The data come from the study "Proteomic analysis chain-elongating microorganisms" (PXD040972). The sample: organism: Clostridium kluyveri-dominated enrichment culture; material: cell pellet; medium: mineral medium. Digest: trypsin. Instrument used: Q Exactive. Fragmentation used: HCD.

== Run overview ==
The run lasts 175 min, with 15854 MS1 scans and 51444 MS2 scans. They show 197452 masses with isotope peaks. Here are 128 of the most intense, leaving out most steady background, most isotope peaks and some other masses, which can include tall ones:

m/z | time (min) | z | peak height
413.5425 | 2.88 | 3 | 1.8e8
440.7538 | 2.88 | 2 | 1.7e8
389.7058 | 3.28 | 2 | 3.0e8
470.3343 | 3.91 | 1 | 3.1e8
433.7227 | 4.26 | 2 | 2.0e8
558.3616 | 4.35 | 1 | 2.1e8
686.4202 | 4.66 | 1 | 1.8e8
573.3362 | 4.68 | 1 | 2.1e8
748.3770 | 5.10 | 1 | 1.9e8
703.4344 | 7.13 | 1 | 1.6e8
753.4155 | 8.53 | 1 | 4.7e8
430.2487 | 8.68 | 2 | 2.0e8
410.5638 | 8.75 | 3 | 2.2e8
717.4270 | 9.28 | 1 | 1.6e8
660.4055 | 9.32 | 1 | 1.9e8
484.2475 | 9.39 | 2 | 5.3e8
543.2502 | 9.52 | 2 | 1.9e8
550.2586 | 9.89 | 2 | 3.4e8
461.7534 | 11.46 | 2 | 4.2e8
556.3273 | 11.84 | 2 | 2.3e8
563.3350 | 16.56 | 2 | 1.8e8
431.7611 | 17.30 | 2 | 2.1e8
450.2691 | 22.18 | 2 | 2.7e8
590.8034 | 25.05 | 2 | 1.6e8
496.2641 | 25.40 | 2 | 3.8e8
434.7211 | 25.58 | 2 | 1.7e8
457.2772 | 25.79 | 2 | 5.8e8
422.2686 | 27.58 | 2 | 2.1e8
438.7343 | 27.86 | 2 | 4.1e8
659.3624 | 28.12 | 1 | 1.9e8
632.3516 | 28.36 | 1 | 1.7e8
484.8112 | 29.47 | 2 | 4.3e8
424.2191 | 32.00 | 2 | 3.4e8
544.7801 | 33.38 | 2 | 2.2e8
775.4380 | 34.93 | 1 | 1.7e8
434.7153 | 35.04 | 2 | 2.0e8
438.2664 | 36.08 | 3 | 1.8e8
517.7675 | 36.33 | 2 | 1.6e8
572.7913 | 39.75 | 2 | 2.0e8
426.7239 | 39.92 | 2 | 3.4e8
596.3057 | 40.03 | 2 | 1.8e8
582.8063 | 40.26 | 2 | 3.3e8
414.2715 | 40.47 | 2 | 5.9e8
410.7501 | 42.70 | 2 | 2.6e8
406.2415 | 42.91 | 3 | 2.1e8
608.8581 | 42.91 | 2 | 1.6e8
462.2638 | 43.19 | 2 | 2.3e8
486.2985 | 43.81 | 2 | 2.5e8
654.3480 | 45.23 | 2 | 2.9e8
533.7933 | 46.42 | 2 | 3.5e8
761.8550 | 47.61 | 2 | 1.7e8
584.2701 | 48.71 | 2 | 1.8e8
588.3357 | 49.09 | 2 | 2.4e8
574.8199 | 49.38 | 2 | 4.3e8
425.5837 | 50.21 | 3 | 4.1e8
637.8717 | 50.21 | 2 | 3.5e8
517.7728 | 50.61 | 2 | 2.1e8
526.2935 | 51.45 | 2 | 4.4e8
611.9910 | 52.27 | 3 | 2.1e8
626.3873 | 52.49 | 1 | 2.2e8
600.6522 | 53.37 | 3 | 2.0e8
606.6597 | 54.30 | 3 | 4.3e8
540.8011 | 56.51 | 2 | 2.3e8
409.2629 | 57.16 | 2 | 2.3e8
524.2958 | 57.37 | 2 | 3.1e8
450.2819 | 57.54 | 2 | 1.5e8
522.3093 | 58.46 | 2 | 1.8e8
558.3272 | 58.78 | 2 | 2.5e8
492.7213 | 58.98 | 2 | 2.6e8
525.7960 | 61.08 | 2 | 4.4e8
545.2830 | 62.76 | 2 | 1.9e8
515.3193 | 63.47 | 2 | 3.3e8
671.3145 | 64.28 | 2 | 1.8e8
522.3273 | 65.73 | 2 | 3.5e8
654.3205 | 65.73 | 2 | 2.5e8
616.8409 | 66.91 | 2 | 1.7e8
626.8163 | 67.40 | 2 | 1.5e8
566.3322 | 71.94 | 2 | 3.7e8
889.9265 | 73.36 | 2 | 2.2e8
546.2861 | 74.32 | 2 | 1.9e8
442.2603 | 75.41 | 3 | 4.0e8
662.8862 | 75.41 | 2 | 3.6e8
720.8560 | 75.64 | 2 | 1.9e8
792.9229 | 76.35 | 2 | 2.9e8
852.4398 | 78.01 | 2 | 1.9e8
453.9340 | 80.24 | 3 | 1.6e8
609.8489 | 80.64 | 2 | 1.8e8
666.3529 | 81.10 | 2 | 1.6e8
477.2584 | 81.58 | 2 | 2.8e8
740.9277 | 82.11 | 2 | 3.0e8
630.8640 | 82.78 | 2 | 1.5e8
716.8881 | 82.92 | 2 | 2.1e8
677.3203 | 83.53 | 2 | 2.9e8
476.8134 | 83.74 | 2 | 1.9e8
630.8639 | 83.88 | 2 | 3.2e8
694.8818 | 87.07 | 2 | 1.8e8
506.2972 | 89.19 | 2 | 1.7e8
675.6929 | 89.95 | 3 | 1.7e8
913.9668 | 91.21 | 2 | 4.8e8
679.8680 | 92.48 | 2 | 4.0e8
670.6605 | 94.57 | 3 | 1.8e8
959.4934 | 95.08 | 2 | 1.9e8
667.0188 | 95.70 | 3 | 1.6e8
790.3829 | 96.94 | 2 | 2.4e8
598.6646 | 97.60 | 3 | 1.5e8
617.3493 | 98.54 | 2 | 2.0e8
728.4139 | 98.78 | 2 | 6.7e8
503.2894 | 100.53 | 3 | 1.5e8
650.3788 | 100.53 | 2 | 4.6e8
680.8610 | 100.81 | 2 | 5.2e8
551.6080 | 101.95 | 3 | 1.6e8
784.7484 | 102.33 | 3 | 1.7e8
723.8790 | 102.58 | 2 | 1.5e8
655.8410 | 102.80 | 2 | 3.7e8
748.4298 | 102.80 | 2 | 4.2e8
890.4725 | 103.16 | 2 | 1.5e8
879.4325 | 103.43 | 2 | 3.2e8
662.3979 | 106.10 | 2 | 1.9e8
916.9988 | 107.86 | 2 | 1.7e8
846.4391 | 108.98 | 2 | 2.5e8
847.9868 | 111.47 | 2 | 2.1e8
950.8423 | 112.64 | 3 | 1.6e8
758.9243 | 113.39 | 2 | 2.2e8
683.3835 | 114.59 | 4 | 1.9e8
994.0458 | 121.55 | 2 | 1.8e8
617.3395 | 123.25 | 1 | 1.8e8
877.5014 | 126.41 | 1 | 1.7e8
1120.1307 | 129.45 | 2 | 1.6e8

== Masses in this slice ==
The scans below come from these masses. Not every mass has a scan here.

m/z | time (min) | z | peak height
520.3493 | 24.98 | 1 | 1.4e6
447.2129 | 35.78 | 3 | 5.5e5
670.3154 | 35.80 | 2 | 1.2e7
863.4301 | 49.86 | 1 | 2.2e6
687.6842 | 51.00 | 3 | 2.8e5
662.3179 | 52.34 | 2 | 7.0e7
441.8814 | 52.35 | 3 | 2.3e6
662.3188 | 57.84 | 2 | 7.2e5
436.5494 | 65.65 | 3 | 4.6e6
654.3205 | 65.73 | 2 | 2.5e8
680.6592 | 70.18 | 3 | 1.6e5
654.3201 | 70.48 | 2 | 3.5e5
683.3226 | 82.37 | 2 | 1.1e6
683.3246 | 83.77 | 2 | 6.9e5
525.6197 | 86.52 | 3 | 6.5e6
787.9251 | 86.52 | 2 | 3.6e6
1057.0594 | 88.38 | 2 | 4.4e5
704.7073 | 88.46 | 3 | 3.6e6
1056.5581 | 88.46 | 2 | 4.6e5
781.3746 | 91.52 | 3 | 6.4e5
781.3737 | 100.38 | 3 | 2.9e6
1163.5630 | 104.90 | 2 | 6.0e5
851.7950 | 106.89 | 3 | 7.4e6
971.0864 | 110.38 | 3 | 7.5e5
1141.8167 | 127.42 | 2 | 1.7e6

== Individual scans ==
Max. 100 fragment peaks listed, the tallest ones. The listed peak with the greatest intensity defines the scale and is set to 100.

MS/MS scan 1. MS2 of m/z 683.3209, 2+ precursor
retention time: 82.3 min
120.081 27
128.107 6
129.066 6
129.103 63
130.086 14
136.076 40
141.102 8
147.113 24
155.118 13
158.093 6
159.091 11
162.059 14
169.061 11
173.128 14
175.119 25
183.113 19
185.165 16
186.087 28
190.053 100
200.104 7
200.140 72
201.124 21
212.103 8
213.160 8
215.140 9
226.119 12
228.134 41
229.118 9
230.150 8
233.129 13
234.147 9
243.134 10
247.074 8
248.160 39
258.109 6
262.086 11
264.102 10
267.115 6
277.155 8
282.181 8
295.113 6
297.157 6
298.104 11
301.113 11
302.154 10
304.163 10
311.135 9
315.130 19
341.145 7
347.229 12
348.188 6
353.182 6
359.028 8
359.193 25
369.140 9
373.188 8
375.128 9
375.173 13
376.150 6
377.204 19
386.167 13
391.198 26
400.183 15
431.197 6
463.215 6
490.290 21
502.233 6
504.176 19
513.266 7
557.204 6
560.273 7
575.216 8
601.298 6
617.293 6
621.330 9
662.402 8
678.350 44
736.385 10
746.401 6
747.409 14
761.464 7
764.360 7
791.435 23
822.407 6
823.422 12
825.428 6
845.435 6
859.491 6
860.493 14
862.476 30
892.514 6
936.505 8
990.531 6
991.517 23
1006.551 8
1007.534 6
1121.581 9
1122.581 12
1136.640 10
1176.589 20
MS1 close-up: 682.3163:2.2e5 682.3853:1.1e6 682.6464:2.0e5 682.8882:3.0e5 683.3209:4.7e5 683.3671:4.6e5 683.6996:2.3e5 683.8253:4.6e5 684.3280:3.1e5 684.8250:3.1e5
Assignment: (+42.01)-M(+15.99)GQEALGMIETK (almost certain, 99%)
Peak assignments: y1-H2O at 129.103, y1-NH3 at 130.086, y1 at 147.113, a1 at 162.059, b1 at 190.053, y2-H2O at 230.150, b2 at 247.074, y2 at 248.160, int(LGM) at 302.154, b3-CH4SO at 311.135, int(GQE) at 315.130, y3-H2O at 359.193, int(ALGM) at 373.188, b3 at 375.128, y3 at 377.204, int(GQEA) at 386.167, int(GMIE) at 431.197, y4 at 490.290, b4 at 504.176, b5-H2O at 557.204, b5 at 575.216, y5 at 621.330, y6 at 678.350, y7 at 791.435, y8-NH3 at 845.435, y8 at 862.476, y9 at 991.517, y11 at 1176.589

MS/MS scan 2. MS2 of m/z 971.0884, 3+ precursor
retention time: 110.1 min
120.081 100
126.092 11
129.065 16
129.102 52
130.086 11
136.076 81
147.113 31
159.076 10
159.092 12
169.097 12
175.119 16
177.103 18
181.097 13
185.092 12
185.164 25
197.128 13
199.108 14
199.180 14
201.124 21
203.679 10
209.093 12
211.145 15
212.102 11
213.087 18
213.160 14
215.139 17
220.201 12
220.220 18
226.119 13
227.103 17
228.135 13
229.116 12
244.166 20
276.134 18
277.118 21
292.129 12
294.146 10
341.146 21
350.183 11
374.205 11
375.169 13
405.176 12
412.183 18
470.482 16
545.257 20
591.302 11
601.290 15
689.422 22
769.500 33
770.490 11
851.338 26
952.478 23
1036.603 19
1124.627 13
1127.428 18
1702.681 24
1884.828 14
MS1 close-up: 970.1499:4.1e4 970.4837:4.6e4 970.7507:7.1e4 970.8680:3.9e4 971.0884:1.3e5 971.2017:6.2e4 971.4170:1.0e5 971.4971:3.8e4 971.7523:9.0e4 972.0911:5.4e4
Assignment: AGFETLVEAGYAPENAYFEC(+57.02)MHEM(+15.99)K at M+1 (more likely than not, 75%) or AGFETLVEAGYAPENAYFEC(+57.02)M(+15.99)HEMK at M+1 (less likely, 15%)
Peak assignments (best match): imm(F) at 120.081, b2 at 129.065, y1-H2O at 129.102, y1-NH3 at 130.086, imm(Y) at 136.076, y1 at 147.113, y3++ at 212.102, b3 at 276.134, y2-NH3 at 277.118, int(AGY) at 292.129, y2 at 294.146, int(PEN) at 341.146, b4 at 405.176, int(APEN) at 412.183, b6-H2O at 601.290, y6 at 851.338, y8 at 1127.428

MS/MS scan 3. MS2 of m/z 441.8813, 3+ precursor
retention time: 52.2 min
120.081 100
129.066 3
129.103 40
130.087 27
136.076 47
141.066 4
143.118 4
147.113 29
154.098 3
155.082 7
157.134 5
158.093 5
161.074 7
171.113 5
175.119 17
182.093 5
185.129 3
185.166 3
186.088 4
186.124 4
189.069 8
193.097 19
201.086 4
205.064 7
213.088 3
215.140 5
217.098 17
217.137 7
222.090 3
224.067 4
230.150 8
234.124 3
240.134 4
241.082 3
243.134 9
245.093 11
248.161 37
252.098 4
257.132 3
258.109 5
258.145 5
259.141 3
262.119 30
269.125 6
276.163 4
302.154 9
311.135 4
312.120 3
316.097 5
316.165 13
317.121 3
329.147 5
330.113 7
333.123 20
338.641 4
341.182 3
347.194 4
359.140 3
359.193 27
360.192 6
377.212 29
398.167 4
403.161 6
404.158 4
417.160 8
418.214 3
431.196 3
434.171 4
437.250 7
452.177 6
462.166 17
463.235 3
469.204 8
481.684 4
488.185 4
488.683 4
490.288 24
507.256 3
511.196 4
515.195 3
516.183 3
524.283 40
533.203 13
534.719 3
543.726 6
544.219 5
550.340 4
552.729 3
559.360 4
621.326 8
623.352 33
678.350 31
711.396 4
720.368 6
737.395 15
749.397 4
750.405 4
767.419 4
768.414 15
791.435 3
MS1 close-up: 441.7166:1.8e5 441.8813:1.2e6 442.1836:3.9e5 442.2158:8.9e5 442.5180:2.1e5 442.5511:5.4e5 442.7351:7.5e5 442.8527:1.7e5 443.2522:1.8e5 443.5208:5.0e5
Against scan 1, this peptide measures about 42.01 Da lighter. The peaks in common include that scan's y1, y2, y4, y5, y6 and y7. Moved by the same mass: that scan's b2 to 205.064, b3 to 333.123, b4 to 462.166, b5 to 533.203.
Assignment: M(+15.99)GQEALGMIETK (almost certain, 99%)
Peak assignments: y1-H2O at 129.103, y1-NH3 at 130.087, b2-CH4SO at 141.066, y1 at 147.113, b2 at 205.064, y2-H2O at 230.150, y2 at 248.161, b3-CH4SO at 269.125, int(LGM) at 302.154, int(QEA-H2O) at 311.135, b3-NH3 at 316.097, int(QEA) at 329.147, b3 at 333.123, y3-H2O at 359.193, b4-CH4SO at 398.167, int(GMIE) at 431.196, a4 at 434.171, b4 at 462.166, b5-CH4SO at 469.204, y4 at 490.288, b5-H2O at 515.195, b5 at 533.203, y5 at 621.326, y6 at 678.350, y7 at 791.435

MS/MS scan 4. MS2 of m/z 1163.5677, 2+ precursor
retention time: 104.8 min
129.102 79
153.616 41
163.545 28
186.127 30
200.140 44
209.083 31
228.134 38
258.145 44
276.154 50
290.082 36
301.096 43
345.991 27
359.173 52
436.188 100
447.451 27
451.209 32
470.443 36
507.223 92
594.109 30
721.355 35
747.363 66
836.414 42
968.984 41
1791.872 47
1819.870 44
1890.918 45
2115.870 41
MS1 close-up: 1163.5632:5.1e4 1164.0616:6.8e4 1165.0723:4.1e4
Assignment: NLMMTRPAFGGNLMATIAC(+57.02)EK (highly likely, 90%)
Peak assignments: y1-H2O at 129.102, a2 at 200.140, b2 at 228.134, y2-H2O at 258.145, y2 at 276.154, int(C(+57.02)E) at 290.082, b3 at 359.173, y3 at 436.188, y4 at 507.223, y6 at 721.355, b6 at 747.363, b17 at 1819.870, b18 at 1890.918

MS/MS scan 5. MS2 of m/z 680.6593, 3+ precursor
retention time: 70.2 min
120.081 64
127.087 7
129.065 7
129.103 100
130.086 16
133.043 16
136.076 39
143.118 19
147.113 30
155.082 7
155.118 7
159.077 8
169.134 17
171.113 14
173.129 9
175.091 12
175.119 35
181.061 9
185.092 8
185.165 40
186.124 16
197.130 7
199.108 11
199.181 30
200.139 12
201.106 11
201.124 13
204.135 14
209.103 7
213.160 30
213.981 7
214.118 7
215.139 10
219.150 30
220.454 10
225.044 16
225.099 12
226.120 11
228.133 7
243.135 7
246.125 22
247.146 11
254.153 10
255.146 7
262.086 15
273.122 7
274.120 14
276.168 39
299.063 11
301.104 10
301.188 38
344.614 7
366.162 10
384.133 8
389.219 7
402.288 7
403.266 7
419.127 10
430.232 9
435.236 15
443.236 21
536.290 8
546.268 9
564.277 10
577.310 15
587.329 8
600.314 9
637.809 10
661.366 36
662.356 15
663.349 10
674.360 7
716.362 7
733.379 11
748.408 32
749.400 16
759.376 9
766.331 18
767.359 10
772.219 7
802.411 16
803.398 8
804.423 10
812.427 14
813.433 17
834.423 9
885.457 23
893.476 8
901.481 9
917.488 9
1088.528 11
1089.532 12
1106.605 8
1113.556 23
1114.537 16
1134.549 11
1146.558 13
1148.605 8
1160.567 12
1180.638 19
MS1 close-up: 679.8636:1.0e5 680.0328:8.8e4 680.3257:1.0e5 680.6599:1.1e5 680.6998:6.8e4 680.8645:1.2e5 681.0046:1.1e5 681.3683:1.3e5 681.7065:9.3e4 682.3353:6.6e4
Assignment: no reliable match

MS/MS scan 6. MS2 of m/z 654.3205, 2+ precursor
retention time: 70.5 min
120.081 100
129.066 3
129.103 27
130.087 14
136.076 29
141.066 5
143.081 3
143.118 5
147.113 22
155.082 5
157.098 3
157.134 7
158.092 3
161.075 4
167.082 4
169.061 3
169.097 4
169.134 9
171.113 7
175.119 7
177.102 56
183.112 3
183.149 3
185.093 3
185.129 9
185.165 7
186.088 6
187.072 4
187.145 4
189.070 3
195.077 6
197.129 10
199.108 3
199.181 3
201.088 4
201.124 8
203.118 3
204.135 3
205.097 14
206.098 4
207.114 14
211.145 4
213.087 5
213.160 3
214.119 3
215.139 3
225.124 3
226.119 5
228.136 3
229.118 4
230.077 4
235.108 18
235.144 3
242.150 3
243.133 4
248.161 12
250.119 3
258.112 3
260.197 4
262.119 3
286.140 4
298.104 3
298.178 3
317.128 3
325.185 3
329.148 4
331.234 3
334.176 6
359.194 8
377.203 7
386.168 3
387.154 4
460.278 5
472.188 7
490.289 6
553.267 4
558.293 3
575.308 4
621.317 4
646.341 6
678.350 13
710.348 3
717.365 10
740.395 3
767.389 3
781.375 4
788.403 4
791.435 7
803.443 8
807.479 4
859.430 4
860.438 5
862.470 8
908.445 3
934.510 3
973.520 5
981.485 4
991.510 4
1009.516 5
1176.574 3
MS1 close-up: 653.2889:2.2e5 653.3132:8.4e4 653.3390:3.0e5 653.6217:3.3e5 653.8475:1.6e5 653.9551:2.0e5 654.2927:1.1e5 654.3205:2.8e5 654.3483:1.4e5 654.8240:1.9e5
Compared with scan 3, the neutral mass is about 16.00 Da lighter. Recurring here: scan 3's y1, y2, y4, y6 and y7. Moved by the same mass: scan 3's b2 to 189.070, b3 to 317.128.
Assignment: MGQEALGMIETK (almost certain, 99%)
Peak assignments: y1-H2O at 129.103, y1-NH3 at 130.087, y1 at 147.113, a2 at 161.075, b2 at 189.070, y2 at 248.161, b3 at 317.128, y3-H2O at 359.194, y3 at 377.203, y4 at 490.289, y6 at 678.350, y7 at 791.435, y8 at 862.470, y9 at 991.510

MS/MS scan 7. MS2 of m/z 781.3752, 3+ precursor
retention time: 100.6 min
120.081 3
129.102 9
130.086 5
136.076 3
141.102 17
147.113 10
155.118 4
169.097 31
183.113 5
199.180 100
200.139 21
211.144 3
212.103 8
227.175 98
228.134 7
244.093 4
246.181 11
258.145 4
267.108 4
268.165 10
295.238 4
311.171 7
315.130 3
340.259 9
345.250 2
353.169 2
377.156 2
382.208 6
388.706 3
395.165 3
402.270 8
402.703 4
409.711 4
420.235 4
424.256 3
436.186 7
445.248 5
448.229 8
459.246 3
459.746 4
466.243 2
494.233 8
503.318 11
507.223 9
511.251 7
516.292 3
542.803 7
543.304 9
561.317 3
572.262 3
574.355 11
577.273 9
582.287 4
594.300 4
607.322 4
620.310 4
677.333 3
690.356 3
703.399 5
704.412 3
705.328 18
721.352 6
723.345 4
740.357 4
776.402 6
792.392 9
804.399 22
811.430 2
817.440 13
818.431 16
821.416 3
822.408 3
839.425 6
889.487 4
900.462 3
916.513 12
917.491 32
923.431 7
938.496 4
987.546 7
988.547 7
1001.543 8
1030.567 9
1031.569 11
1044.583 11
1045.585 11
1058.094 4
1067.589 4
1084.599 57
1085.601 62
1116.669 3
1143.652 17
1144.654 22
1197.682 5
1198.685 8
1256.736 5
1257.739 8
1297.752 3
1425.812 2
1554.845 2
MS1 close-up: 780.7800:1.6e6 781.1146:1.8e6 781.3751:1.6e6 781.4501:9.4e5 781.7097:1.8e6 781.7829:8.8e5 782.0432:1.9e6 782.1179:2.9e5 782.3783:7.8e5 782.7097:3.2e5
Relative to scan 4, the neutral mass is about 15.98 Da heavier. The peaks in common include that scan's b2, y3, y4 and y6.
Assignment: NLMM(+15.99)TRPAFGGNLMATIAC(+57.02)EK (more likely than not, 65%) or NLM(+15.99)MTRPAFGGNLMATIAC(+57.02)EK (less likely, 25%)
Peak assignments (best match): imm(F) at 120.081, y1-H2O at 129.102, y1-NH3 at 130.086, y1 at 147.113, a2 at 200.139, b2 at 228.134, y2-H2O at 258.145, y3 at 436.186, y4 at 507.223, y5 at 620.310, y6 at 721.352, y7 at 792.392, y8 at 923.431
Likely interfering peptide: LLLPNVHEQVIPAVNEATGVVK, charge 3, m/z 780.78; its peaks: b2 at 227.175, y2 at 246.181, b3 at 340.259, y3 at 345.250, y4 at 402.270, y5 at 503.318, y6 at 574.355, y7 at 703.399, y8 at 817.440, y9 at 916.513, y10 at 987.546, b9 at 1044.583, y11 at 1084.599, b10 at 1143.652, y12 at 1197.682, b11 at 1256.736

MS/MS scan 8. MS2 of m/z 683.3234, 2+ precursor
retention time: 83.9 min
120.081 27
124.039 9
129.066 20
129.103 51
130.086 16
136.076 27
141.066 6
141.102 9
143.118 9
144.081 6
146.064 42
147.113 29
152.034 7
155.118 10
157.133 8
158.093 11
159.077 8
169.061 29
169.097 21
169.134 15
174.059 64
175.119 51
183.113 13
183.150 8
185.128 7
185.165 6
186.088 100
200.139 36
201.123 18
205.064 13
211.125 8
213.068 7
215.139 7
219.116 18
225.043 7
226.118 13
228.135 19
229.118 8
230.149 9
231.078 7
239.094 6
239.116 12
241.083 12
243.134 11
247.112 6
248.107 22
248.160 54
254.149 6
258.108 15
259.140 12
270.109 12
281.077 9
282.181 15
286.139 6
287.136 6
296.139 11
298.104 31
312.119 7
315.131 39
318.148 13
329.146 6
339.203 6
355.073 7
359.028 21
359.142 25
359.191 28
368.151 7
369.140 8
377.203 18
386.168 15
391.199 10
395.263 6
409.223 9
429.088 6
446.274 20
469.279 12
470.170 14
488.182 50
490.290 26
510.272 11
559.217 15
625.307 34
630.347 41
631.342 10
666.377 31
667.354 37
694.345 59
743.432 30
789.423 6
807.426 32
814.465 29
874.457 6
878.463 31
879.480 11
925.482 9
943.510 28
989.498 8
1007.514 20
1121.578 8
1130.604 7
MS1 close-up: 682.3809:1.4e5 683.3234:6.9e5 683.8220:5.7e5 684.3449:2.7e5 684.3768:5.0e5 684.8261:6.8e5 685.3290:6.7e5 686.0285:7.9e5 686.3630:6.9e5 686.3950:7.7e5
The same precursor as scan 1, but 2 min later. A modification may sit on another residue here, which would move the fragments between the two sites. The peaks in common include scan 1's y1, y2, y3 and y4.
Assignment: (+42.01)-MGQEALGM(+15.99)IETK (almost certain, 99%)
Peak assignments: y1-H2O at 129.103, y1-NH3 at 130.086, a1 at 146.064, y1 at 147.113, b1 at 174.059, b2-H2O at 213.068, y2-H2O at 230.149, b2 at 231.078, y2 at 248.160, int(GQE) at 315.131, int(LGM(+15.99)) at 318.148, int(QEA) at 329.146, b3 at 359.142, y3-H2O at 359.191, y3 at 377.203, int(GQEA) at 386.168, b4-H2O at 470.170, b4 at 488.182, y4 at 490.290, b5 at 559.217, y6-CH4SO at 630.347, y6 at 694.345, y7-CH4SO at 743.432, y7-H2O at 789.423, y7 at 807.426, y8-CH4SO at 814.465, y8 at 878.463, y9-CH4SO at 943.510, y9-H2O at 989.498, y9 at 1007.514

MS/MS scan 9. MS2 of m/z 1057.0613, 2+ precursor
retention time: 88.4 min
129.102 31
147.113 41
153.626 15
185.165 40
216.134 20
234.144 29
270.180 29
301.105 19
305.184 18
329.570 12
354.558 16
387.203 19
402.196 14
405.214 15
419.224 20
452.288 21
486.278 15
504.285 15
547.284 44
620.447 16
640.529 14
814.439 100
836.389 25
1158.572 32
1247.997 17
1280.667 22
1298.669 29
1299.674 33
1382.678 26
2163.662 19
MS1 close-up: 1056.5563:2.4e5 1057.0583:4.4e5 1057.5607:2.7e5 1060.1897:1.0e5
Assignment: VIGFSILSHNETPGLGANASK at M+1 (almost certain, 99%)
Peak assignments: y1-H2O at 129.102, y1 at 147.113, a2 at 185.165, y2-H2O at 216.134, y2 at 234.144, b3 at 270.180, y3 at 305.184, y4-NH3 at 402.196, int(IGFS) at 405.214, y4 at 419.224, b5 at 504.285, y6 at 547.284, y9 at 814.439, y12 at 1158.572, b12-H2O at 1280.667, b12 at 1298.669, b12 13C at 1299.674

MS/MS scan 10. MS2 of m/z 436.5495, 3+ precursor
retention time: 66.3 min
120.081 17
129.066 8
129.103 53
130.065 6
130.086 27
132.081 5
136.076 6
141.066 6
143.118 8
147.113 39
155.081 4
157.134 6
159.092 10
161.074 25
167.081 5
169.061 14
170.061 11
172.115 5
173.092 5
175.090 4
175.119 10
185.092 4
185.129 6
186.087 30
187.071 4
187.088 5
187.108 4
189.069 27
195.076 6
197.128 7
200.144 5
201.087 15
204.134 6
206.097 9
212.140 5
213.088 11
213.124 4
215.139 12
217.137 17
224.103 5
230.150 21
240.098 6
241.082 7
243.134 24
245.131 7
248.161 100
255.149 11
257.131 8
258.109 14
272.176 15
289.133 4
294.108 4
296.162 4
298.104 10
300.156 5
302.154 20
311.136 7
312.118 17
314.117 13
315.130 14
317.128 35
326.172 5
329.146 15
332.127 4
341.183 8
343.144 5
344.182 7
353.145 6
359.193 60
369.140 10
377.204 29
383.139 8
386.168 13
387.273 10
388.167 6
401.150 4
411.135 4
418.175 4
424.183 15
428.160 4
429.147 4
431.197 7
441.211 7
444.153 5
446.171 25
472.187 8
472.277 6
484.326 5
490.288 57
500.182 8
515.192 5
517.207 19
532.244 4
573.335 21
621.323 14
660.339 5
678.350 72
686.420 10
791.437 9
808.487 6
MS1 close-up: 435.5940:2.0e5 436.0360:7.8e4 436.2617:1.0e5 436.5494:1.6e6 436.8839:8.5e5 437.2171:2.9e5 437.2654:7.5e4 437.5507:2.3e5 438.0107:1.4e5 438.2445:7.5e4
Same neutral mass as scan 6, in a different charge state, but 4 min earlier. Shared peaks include that scan's b2, b3, y1, y2, y3, y4, y6 and y7.
Assignment: MGQEALGMIETK (almost certain, 99%)
Peak assignments: y1-H2O at 129.103, y1-NH3 at 130.086, y1 at 147.113, int(AL-CO) at 157.134, a2 at 161.074, int(EA-CO) at 173.092, int(AL) at 185.129, int(GQ) at 186.087, b2 at 189.069, int(EA) at 201.087, int(IE-CO) at 215.139, int(MI-CO) at 217.137, y2-H2O at 230.150, int(QE-H2O) at 240.098, int(IE) at 243.134, int(MI) at 245.131, y2 at 248.161, int(QE) at 258.109, a3 at 289.133, int(LGM) at 302.154, int(QEA-H2O) at 311.136, int(GQE) at 315.130, b3 at 317.128, int(IET-H2O) at 326.172, int(QEA) at 329.146, int(IET) at 344.182, y3-H2O at 359.193, y3 at 377.204, int(GQEA) at 386.168, a4 at 418.175, b4-H2O at 428.160, b4-NH3 at 429.147, int(GMIE) at 431.197, b4 at 446.171, y4-H2O at 472.277, y4 at 490.288, b5-NH3 at 500.182, b5 at 517.207, y5 at 621.323, y6-H2O at 660.339, y6 at 678.350, y7 at 791.437

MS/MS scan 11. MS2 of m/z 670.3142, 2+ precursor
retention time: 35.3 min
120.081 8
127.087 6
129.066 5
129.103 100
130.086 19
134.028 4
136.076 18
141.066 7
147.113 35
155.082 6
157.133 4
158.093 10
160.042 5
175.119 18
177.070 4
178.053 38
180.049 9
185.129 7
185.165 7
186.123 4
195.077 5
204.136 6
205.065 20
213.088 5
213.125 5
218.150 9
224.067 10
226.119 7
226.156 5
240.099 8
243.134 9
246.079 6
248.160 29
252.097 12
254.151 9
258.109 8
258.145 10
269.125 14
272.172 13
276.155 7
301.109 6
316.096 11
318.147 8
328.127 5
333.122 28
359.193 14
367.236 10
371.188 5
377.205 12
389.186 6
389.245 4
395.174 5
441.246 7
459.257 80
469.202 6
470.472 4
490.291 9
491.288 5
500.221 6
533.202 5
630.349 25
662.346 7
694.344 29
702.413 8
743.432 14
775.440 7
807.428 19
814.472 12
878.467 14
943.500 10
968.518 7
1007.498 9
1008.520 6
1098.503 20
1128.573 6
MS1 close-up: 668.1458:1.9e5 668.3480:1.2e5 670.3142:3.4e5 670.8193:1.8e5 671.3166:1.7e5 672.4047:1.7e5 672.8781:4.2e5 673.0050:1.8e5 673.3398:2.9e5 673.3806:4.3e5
Compared with scan 3, this peptide measures about 15.99 Da heavier. Shared peaks include scan 3's b2, b3, b5, y1, y2 and y4. Moved by the same mass: scan 3's y6 to 694.344, y7 to 807.428.
Assignment: M(+15.99)GQEALGM(+15.99)IETK (almost certain, 99%)
Peak assignments: y1-H2O at 129.103, y1-NH3 at 130.086, b2-CH4SO at 141.066, y1 at 147.113, a2 at 177.070, b2 at 205.065, y2 at 248.160, b3-CH4SO at 269.125, b3-NH3 at 316.096, int(LGM(+15.99)) at 318.147, b3 at 333.122, y3-H2O at 359.193, y3 at 377.205, int(ALGM(+15.99)) at 389.186, b5-CH4SO at 469.202, y4 at 490.291, b5 at 533.202, y6-CH4SO at 630.349, y6 at 694.344, y7-CH4SO at 743.432, y7 at 807.428, y8-CH4SO at 814.472, y8 at 878.467, y9 at 1007.498

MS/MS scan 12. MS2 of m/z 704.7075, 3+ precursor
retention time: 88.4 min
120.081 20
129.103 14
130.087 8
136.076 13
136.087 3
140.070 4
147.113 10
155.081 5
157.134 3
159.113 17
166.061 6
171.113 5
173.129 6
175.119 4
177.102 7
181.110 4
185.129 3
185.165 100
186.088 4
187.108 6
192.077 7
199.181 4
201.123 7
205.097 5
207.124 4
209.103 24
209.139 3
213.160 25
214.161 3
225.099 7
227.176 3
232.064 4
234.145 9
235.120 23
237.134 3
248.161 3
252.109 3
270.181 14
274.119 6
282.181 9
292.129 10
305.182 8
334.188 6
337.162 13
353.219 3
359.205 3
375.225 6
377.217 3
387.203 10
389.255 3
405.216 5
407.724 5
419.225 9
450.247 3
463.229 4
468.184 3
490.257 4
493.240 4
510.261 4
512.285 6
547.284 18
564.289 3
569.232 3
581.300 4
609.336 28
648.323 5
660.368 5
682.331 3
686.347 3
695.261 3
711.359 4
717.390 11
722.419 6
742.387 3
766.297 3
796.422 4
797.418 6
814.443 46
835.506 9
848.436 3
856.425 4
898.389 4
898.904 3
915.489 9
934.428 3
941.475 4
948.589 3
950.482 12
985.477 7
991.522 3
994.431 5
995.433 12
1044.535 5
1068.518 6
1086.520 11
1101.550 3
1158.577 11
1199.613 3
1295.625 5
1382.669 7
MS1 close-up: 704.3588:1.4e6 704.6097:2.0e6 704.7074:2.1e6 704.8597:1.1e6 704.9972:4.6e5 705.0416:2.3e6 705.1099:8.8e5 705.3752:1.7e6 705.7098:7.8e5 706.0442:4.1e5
Assignment: VIGFSILSHNETPGLGANASK (almost certain, 99%)
Peak assignments: imm(F) at 120.081, y1-H2O at 129.103, y1-NH3 at 130.087, y1 at 147.113, int(PG) at 155.081, int(IG) at 171.113, int(SI-CO) at 173.129, int(GF-CO) at 177.102, a2 at 185.165, int(AN) at 186.088, int(IL-CO) at 199.181, int(SI) at 201.123, int(GF) at 205.097, b2 at 213.160, int(SH) at 225.099, int(IL) at 227.176, y2 at 234.145, int(HN) at 252.109, b3 at 270.181, int(GFS-H2O) at 274.119, int(GFS) at 292.129, y3 at 305.182, int(IGFS) at 405.216, y9++ at 407.724, y4 at 419.225, int(SHNE) at 468.184, y5 at 490.257, y6 at 547.284, y13++ at 648.323, y7 at 660.368, y8 at 717.390, y9-NH3 at 797.418, y9 at 814.443, y17++ at 848.436, y10 at 915.489, y19-H2O++ at 941.475, y19++ at 950.482, y11 at 1044.535, y12 at 1158.577, y13 at 1295.625, y14 at 1382.669

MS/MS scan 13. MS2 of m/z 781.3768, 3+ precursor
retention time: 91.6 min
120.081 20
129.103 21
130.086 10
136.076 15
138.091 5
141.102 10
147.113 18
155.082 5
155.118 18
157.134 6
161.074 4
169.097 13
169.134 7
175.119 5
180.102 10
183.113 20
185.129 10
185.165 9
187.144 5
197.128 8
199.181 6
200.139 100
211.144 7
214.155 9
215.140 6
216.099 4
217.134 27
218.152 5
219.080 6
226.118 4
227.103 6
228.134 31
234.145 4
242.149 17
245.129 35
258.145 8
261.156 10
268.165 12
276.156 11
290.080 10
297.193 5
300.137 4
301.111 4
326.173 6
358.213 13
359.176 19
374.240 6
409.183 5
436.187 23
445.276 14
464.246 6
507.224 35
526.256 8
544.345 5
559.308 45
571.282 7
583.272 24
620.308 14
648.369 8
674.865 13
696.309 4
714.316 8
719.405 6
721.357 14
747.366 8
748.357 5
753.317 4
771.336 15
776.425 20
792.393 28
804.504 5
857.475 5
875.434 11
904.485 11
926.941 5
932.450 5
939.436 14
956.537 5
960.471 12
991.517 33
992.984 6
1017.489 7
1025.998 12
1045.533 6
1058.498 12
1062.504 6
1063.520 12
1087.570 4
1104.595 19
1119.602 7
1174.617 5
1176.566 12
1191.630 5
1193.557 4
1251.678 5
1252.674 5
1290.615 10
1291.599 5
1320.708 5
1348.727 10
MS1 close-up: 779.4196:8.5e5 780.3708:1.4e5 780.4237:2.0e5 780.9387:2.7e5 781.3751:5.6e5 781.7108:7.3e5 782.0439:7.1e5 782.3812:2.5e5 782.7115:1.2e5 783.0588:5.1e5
Against scan 4, this peptide measures about 15.99 Da heavier. Recurring here: scan 4's b2, b3, b6, y2, y3, y4 and y6.
Assignment: NLMMTRPAFGGNLM(+15.99)ATIAC(+57.02)EK (almost certain, 99%)
Peak assignments: imm(F) at 120.081, y1-H2O at 129.103, y1-NH3 at 130.086, y1 at 147.113, a2 at 200.139, b2 at 228.134, y2-H2O at 258.145, y2 at 276.156, b3 at 359.176, y3 at 436.187, y4 at 507.224, y5 at 620.308, y6 at 721.357, b6 at 747.366, y7 at 792.393, y8-CH4SO at 875.434, y8 at 939.436, b11 at 1176.566, b12 at 1290.615

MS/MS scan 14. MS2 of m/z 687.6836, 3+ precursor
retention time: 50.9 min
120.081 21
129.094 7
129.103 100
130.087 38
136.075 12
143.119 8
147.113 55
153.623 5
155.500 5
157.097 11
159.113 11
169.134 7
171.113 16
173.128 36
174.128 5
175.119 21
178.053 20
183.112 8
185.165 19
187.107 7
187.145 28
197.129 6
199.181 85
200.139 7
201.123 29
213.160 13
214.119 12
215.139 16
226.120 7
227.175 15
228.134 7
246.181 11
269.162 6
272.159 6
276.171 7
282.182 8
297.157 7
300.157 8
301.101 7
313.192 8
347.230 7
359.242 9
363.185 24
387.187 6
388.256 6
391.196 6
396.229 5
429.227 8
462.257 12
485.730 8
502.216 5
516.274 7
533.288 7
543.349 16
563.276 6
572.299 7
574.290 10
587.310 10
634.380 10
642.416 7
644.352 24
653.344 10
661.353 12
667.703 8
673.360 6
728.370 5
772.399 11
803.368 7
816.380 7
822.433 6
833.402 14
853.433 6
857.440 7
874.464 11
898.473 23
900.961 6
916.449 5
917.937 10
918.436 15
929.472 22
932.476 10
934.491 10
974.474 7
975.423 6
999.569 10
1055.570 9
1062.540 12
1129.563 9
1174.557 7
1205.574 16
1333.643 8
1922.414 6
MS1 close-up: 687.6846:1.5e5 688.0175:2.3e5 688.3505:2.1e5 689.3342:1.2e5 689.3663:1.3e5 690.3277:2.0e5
Assignment: LIEDSGLKGESVGDAQVSEK (almost certain, 99%)
Peak assignments: y1-H2O at 129.103, y1-NH3 at 130.087, y1 at 147.113, a2 at 199.181, b2 at 227.175, y3 at 363.185, y4 at 462.257, y5-H2O at 572.299, y6 at 661.353, b7 at 728.370, y8-NH3 at 816.380, y8 at 833.402, y18++ at 917.937, y18++ 13C at 918.436, y9 at 932.476, y19++ at 974.474, b11 at 1129.563, y12 at 1205.574, y13 at 1333.643

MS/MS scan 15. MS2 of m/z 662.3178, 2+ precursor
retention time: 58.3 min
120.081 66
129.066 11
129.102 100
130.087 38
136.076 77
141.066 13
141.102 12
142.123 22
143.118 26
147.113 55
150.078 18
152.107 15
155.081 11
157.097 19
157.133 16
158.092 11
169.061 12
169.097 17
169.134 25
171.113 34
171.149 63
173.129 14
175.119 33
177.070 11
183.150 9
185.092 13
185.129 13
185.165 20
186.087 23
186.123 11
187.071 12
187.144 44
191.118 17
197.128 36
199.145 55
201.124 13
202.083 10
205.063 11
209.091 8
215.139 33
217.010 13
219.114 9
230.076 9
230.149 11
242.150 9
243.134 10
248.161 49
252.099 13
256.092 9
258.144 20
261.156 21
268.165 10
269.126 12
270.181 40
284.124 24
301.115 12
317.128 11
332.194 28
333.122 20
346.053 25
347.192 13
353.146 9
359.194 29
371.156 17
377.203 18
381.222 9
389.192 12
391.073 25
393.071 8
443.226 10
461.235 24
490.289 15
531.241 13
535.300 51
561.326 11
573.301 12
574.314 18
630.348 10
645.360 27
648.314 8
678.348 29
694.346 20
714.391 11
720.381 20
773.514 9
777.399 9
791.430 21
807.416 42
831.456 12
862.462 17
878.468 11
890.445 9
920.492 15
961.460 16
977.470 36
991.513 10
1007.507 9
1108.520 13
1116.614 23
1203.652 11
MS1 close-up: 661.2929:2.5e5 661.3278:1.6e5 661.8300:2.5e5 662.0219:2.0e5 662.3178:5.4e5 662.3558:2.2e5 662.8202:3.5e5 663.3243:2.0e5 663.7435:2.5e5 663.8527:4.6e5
Same neutral mass as scan 3, at another charge, but 6 min later. The peaks in common include scan 3's b2, b3, y1, y2, y4, y6 and y7.
Assignment: M(+15.99)GQEALGMIETK (almost certain, 98%)
Peak assignments: y1-H2O at 129.102, y1-NH3 at 130.087, b2-CH4SO at 141.066, y1 at 147.113, a2 at 177.070, b2 at 205.063, y2-H2O at 230.149, y2 at 248.161, b3-CH4SO at 269.126, b3 at 333.122, y3-H2O at 359.194, y3 at 377.203, y4 at 490.289, y6 at 678.348, y7 at 791.430, y8 at 862.462, y9 at 991.513

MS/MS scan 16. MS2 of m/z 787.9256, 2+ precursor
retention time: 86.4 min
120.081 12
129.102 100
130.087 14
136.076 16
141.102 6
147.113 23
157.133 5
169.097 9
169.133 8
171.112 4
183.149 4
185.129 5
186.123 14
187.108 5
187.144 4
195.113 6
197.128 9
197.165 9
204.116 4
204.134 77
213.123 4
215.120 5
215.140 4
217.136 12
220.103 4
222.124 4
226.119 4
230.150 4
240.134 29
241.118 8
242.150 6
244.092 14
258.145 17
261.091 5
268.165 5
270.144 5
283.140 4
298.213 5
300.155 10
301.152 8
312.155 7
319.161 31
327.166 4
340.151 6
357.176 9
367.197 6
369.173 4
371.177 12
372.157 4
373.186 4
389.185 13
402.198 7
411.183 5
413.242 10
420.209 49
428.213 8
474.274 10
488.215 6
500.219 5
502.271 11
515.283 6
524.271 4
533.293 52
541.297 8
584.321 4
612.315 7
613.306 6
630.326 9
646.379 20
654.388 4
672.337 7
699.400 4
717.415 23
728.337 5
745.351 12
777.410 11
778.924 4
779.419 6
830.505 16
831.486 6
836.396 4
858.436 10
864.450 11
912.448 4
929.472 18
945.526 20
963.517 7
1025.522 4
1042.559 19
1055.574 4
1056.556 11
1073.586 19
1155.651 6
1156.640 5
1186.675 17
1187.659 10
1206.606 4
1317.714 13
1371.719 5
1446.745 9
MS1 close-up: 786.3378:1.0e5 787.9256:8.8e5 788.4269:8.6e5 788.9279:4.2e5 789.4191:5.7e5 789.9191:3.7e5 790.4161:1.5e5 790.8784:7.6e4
Assignment: KEMLQDIAILTDGK (almost certain, 99%)
Peak assignments: y1-H2O at 129.102, y1-NH3 at 130.087, y1 at 147.113, int(IA-CO) at 157.133, int(IA) at 185.129, y2-H2O at 186.123, y2-NH3 at 187.108, int(LT-CO) at 187.144, int(LT-H2O) at 197.128, y2 at 204.134, int(LT) at 215.140, a2 at 230.150, b2-H2O at 240.134, b2-NH3 at 241.118, int(LQ) at 242.150, int(QD) at 244.092, b2 at 258.145, int(EM) at 261.091, int(IAI) at 298.213, int(DIA) at 300.155, y3-H2O at 301.152, y3 at 319.161, int(LQD) at 357.176, b3-H2O at 371.177, b3-NH3 at 372.157, b3 at 389.185, y4-H2O at 402.198, int(DIAI) at 413.242, y4 at 420.209, int(QDIA) at 428.213, a4 at 474.274, int(MLQD) at 488.215, b4 at 502.271, y5-H2O at 515.283, y5 at 533.293, b5-H2O at 612.315, b5-NH3 at 613.306, b5 at 630.326, y6 at 646.379, y7-H2O at 699.400, y7 at 717.415, b6-NH3 at 728.337, b6 at 745.351, prec-H2O++ at 778.924, prec-NH3++ at 779.419, y8 at 830.505, b7 at 858.436, b8-NH3 at 912.448, b8 at 929.472, y9 at 945.526, b9-NH3 at 1025.522, b9 at 1042.559, y10-H2O at 1055.574, y10-NH3 at 1056.556, y10 at 1073.586, b10 at 1155.651, y11 at 1186.675, y12 at 1317.714, b12 at 1371.719, y13 at 1446.745

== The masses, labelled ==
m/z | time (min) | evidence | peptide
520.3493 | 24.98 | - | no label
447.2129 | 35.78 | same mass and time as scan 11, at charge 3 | M(+15.99)GQEALGM(+15.99)IETK
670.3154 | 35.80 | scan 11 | M(+15.99)GQEALGM(+15.99)IETK
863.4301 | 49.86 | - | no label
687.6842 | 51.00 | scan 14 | LIEDSGLKGESVGDAQVSEK
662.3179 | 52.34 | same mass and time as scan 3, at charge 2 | M(+15.99)GQEALGMIETK
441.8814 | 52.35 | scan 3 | M(+15.99)GQEALGMIETK
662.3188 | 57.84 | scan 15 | M(+15.99)GQEALGMIETK
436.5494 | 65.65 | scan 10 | MGQEALGMIETK
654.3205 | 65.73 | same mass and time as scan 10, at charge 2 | MGQEALGMIETK
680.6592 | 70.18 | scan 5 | no label
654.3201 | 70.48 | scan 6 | MGQEALGMIETK
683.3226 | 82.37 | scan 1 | (+42.01)-M(+15.99)GQEALGMIETK
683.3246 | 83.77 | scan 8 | (+42.01)-MGQEALGM(+15.99)IETK
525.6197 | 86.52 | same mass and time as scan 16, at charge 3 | KEMLQDIAILTDGK
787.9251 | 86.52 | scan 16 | KEMLQDIAILTDGK
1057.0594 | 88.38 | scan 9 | VIGFSILSHNETPGLGANASK at M+1
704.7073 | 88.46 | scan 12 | VIGFSILSHNETPGLGANASK
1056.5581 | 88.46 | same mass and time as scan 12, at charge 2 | VIGFSILSHNETPGLGANASK
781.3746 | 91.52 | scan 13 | NLMMTRPAFGGNLM(+15.99)ATIAC(+57.02)EK
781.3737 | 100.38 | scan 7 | NLMM(+15.99)TRPAFGGNLMATIAC(+57.02)EK (site uncertain)
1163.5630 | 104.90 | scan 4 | NLMMTRPAFGGNLMATIAC(+57.02)EK
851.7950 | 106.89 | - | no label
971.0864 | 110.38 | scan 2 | AGFETLVEAGYAPENAYFEC(+57.02)MHEM(+15.99)K at M+1 (site uncertain)
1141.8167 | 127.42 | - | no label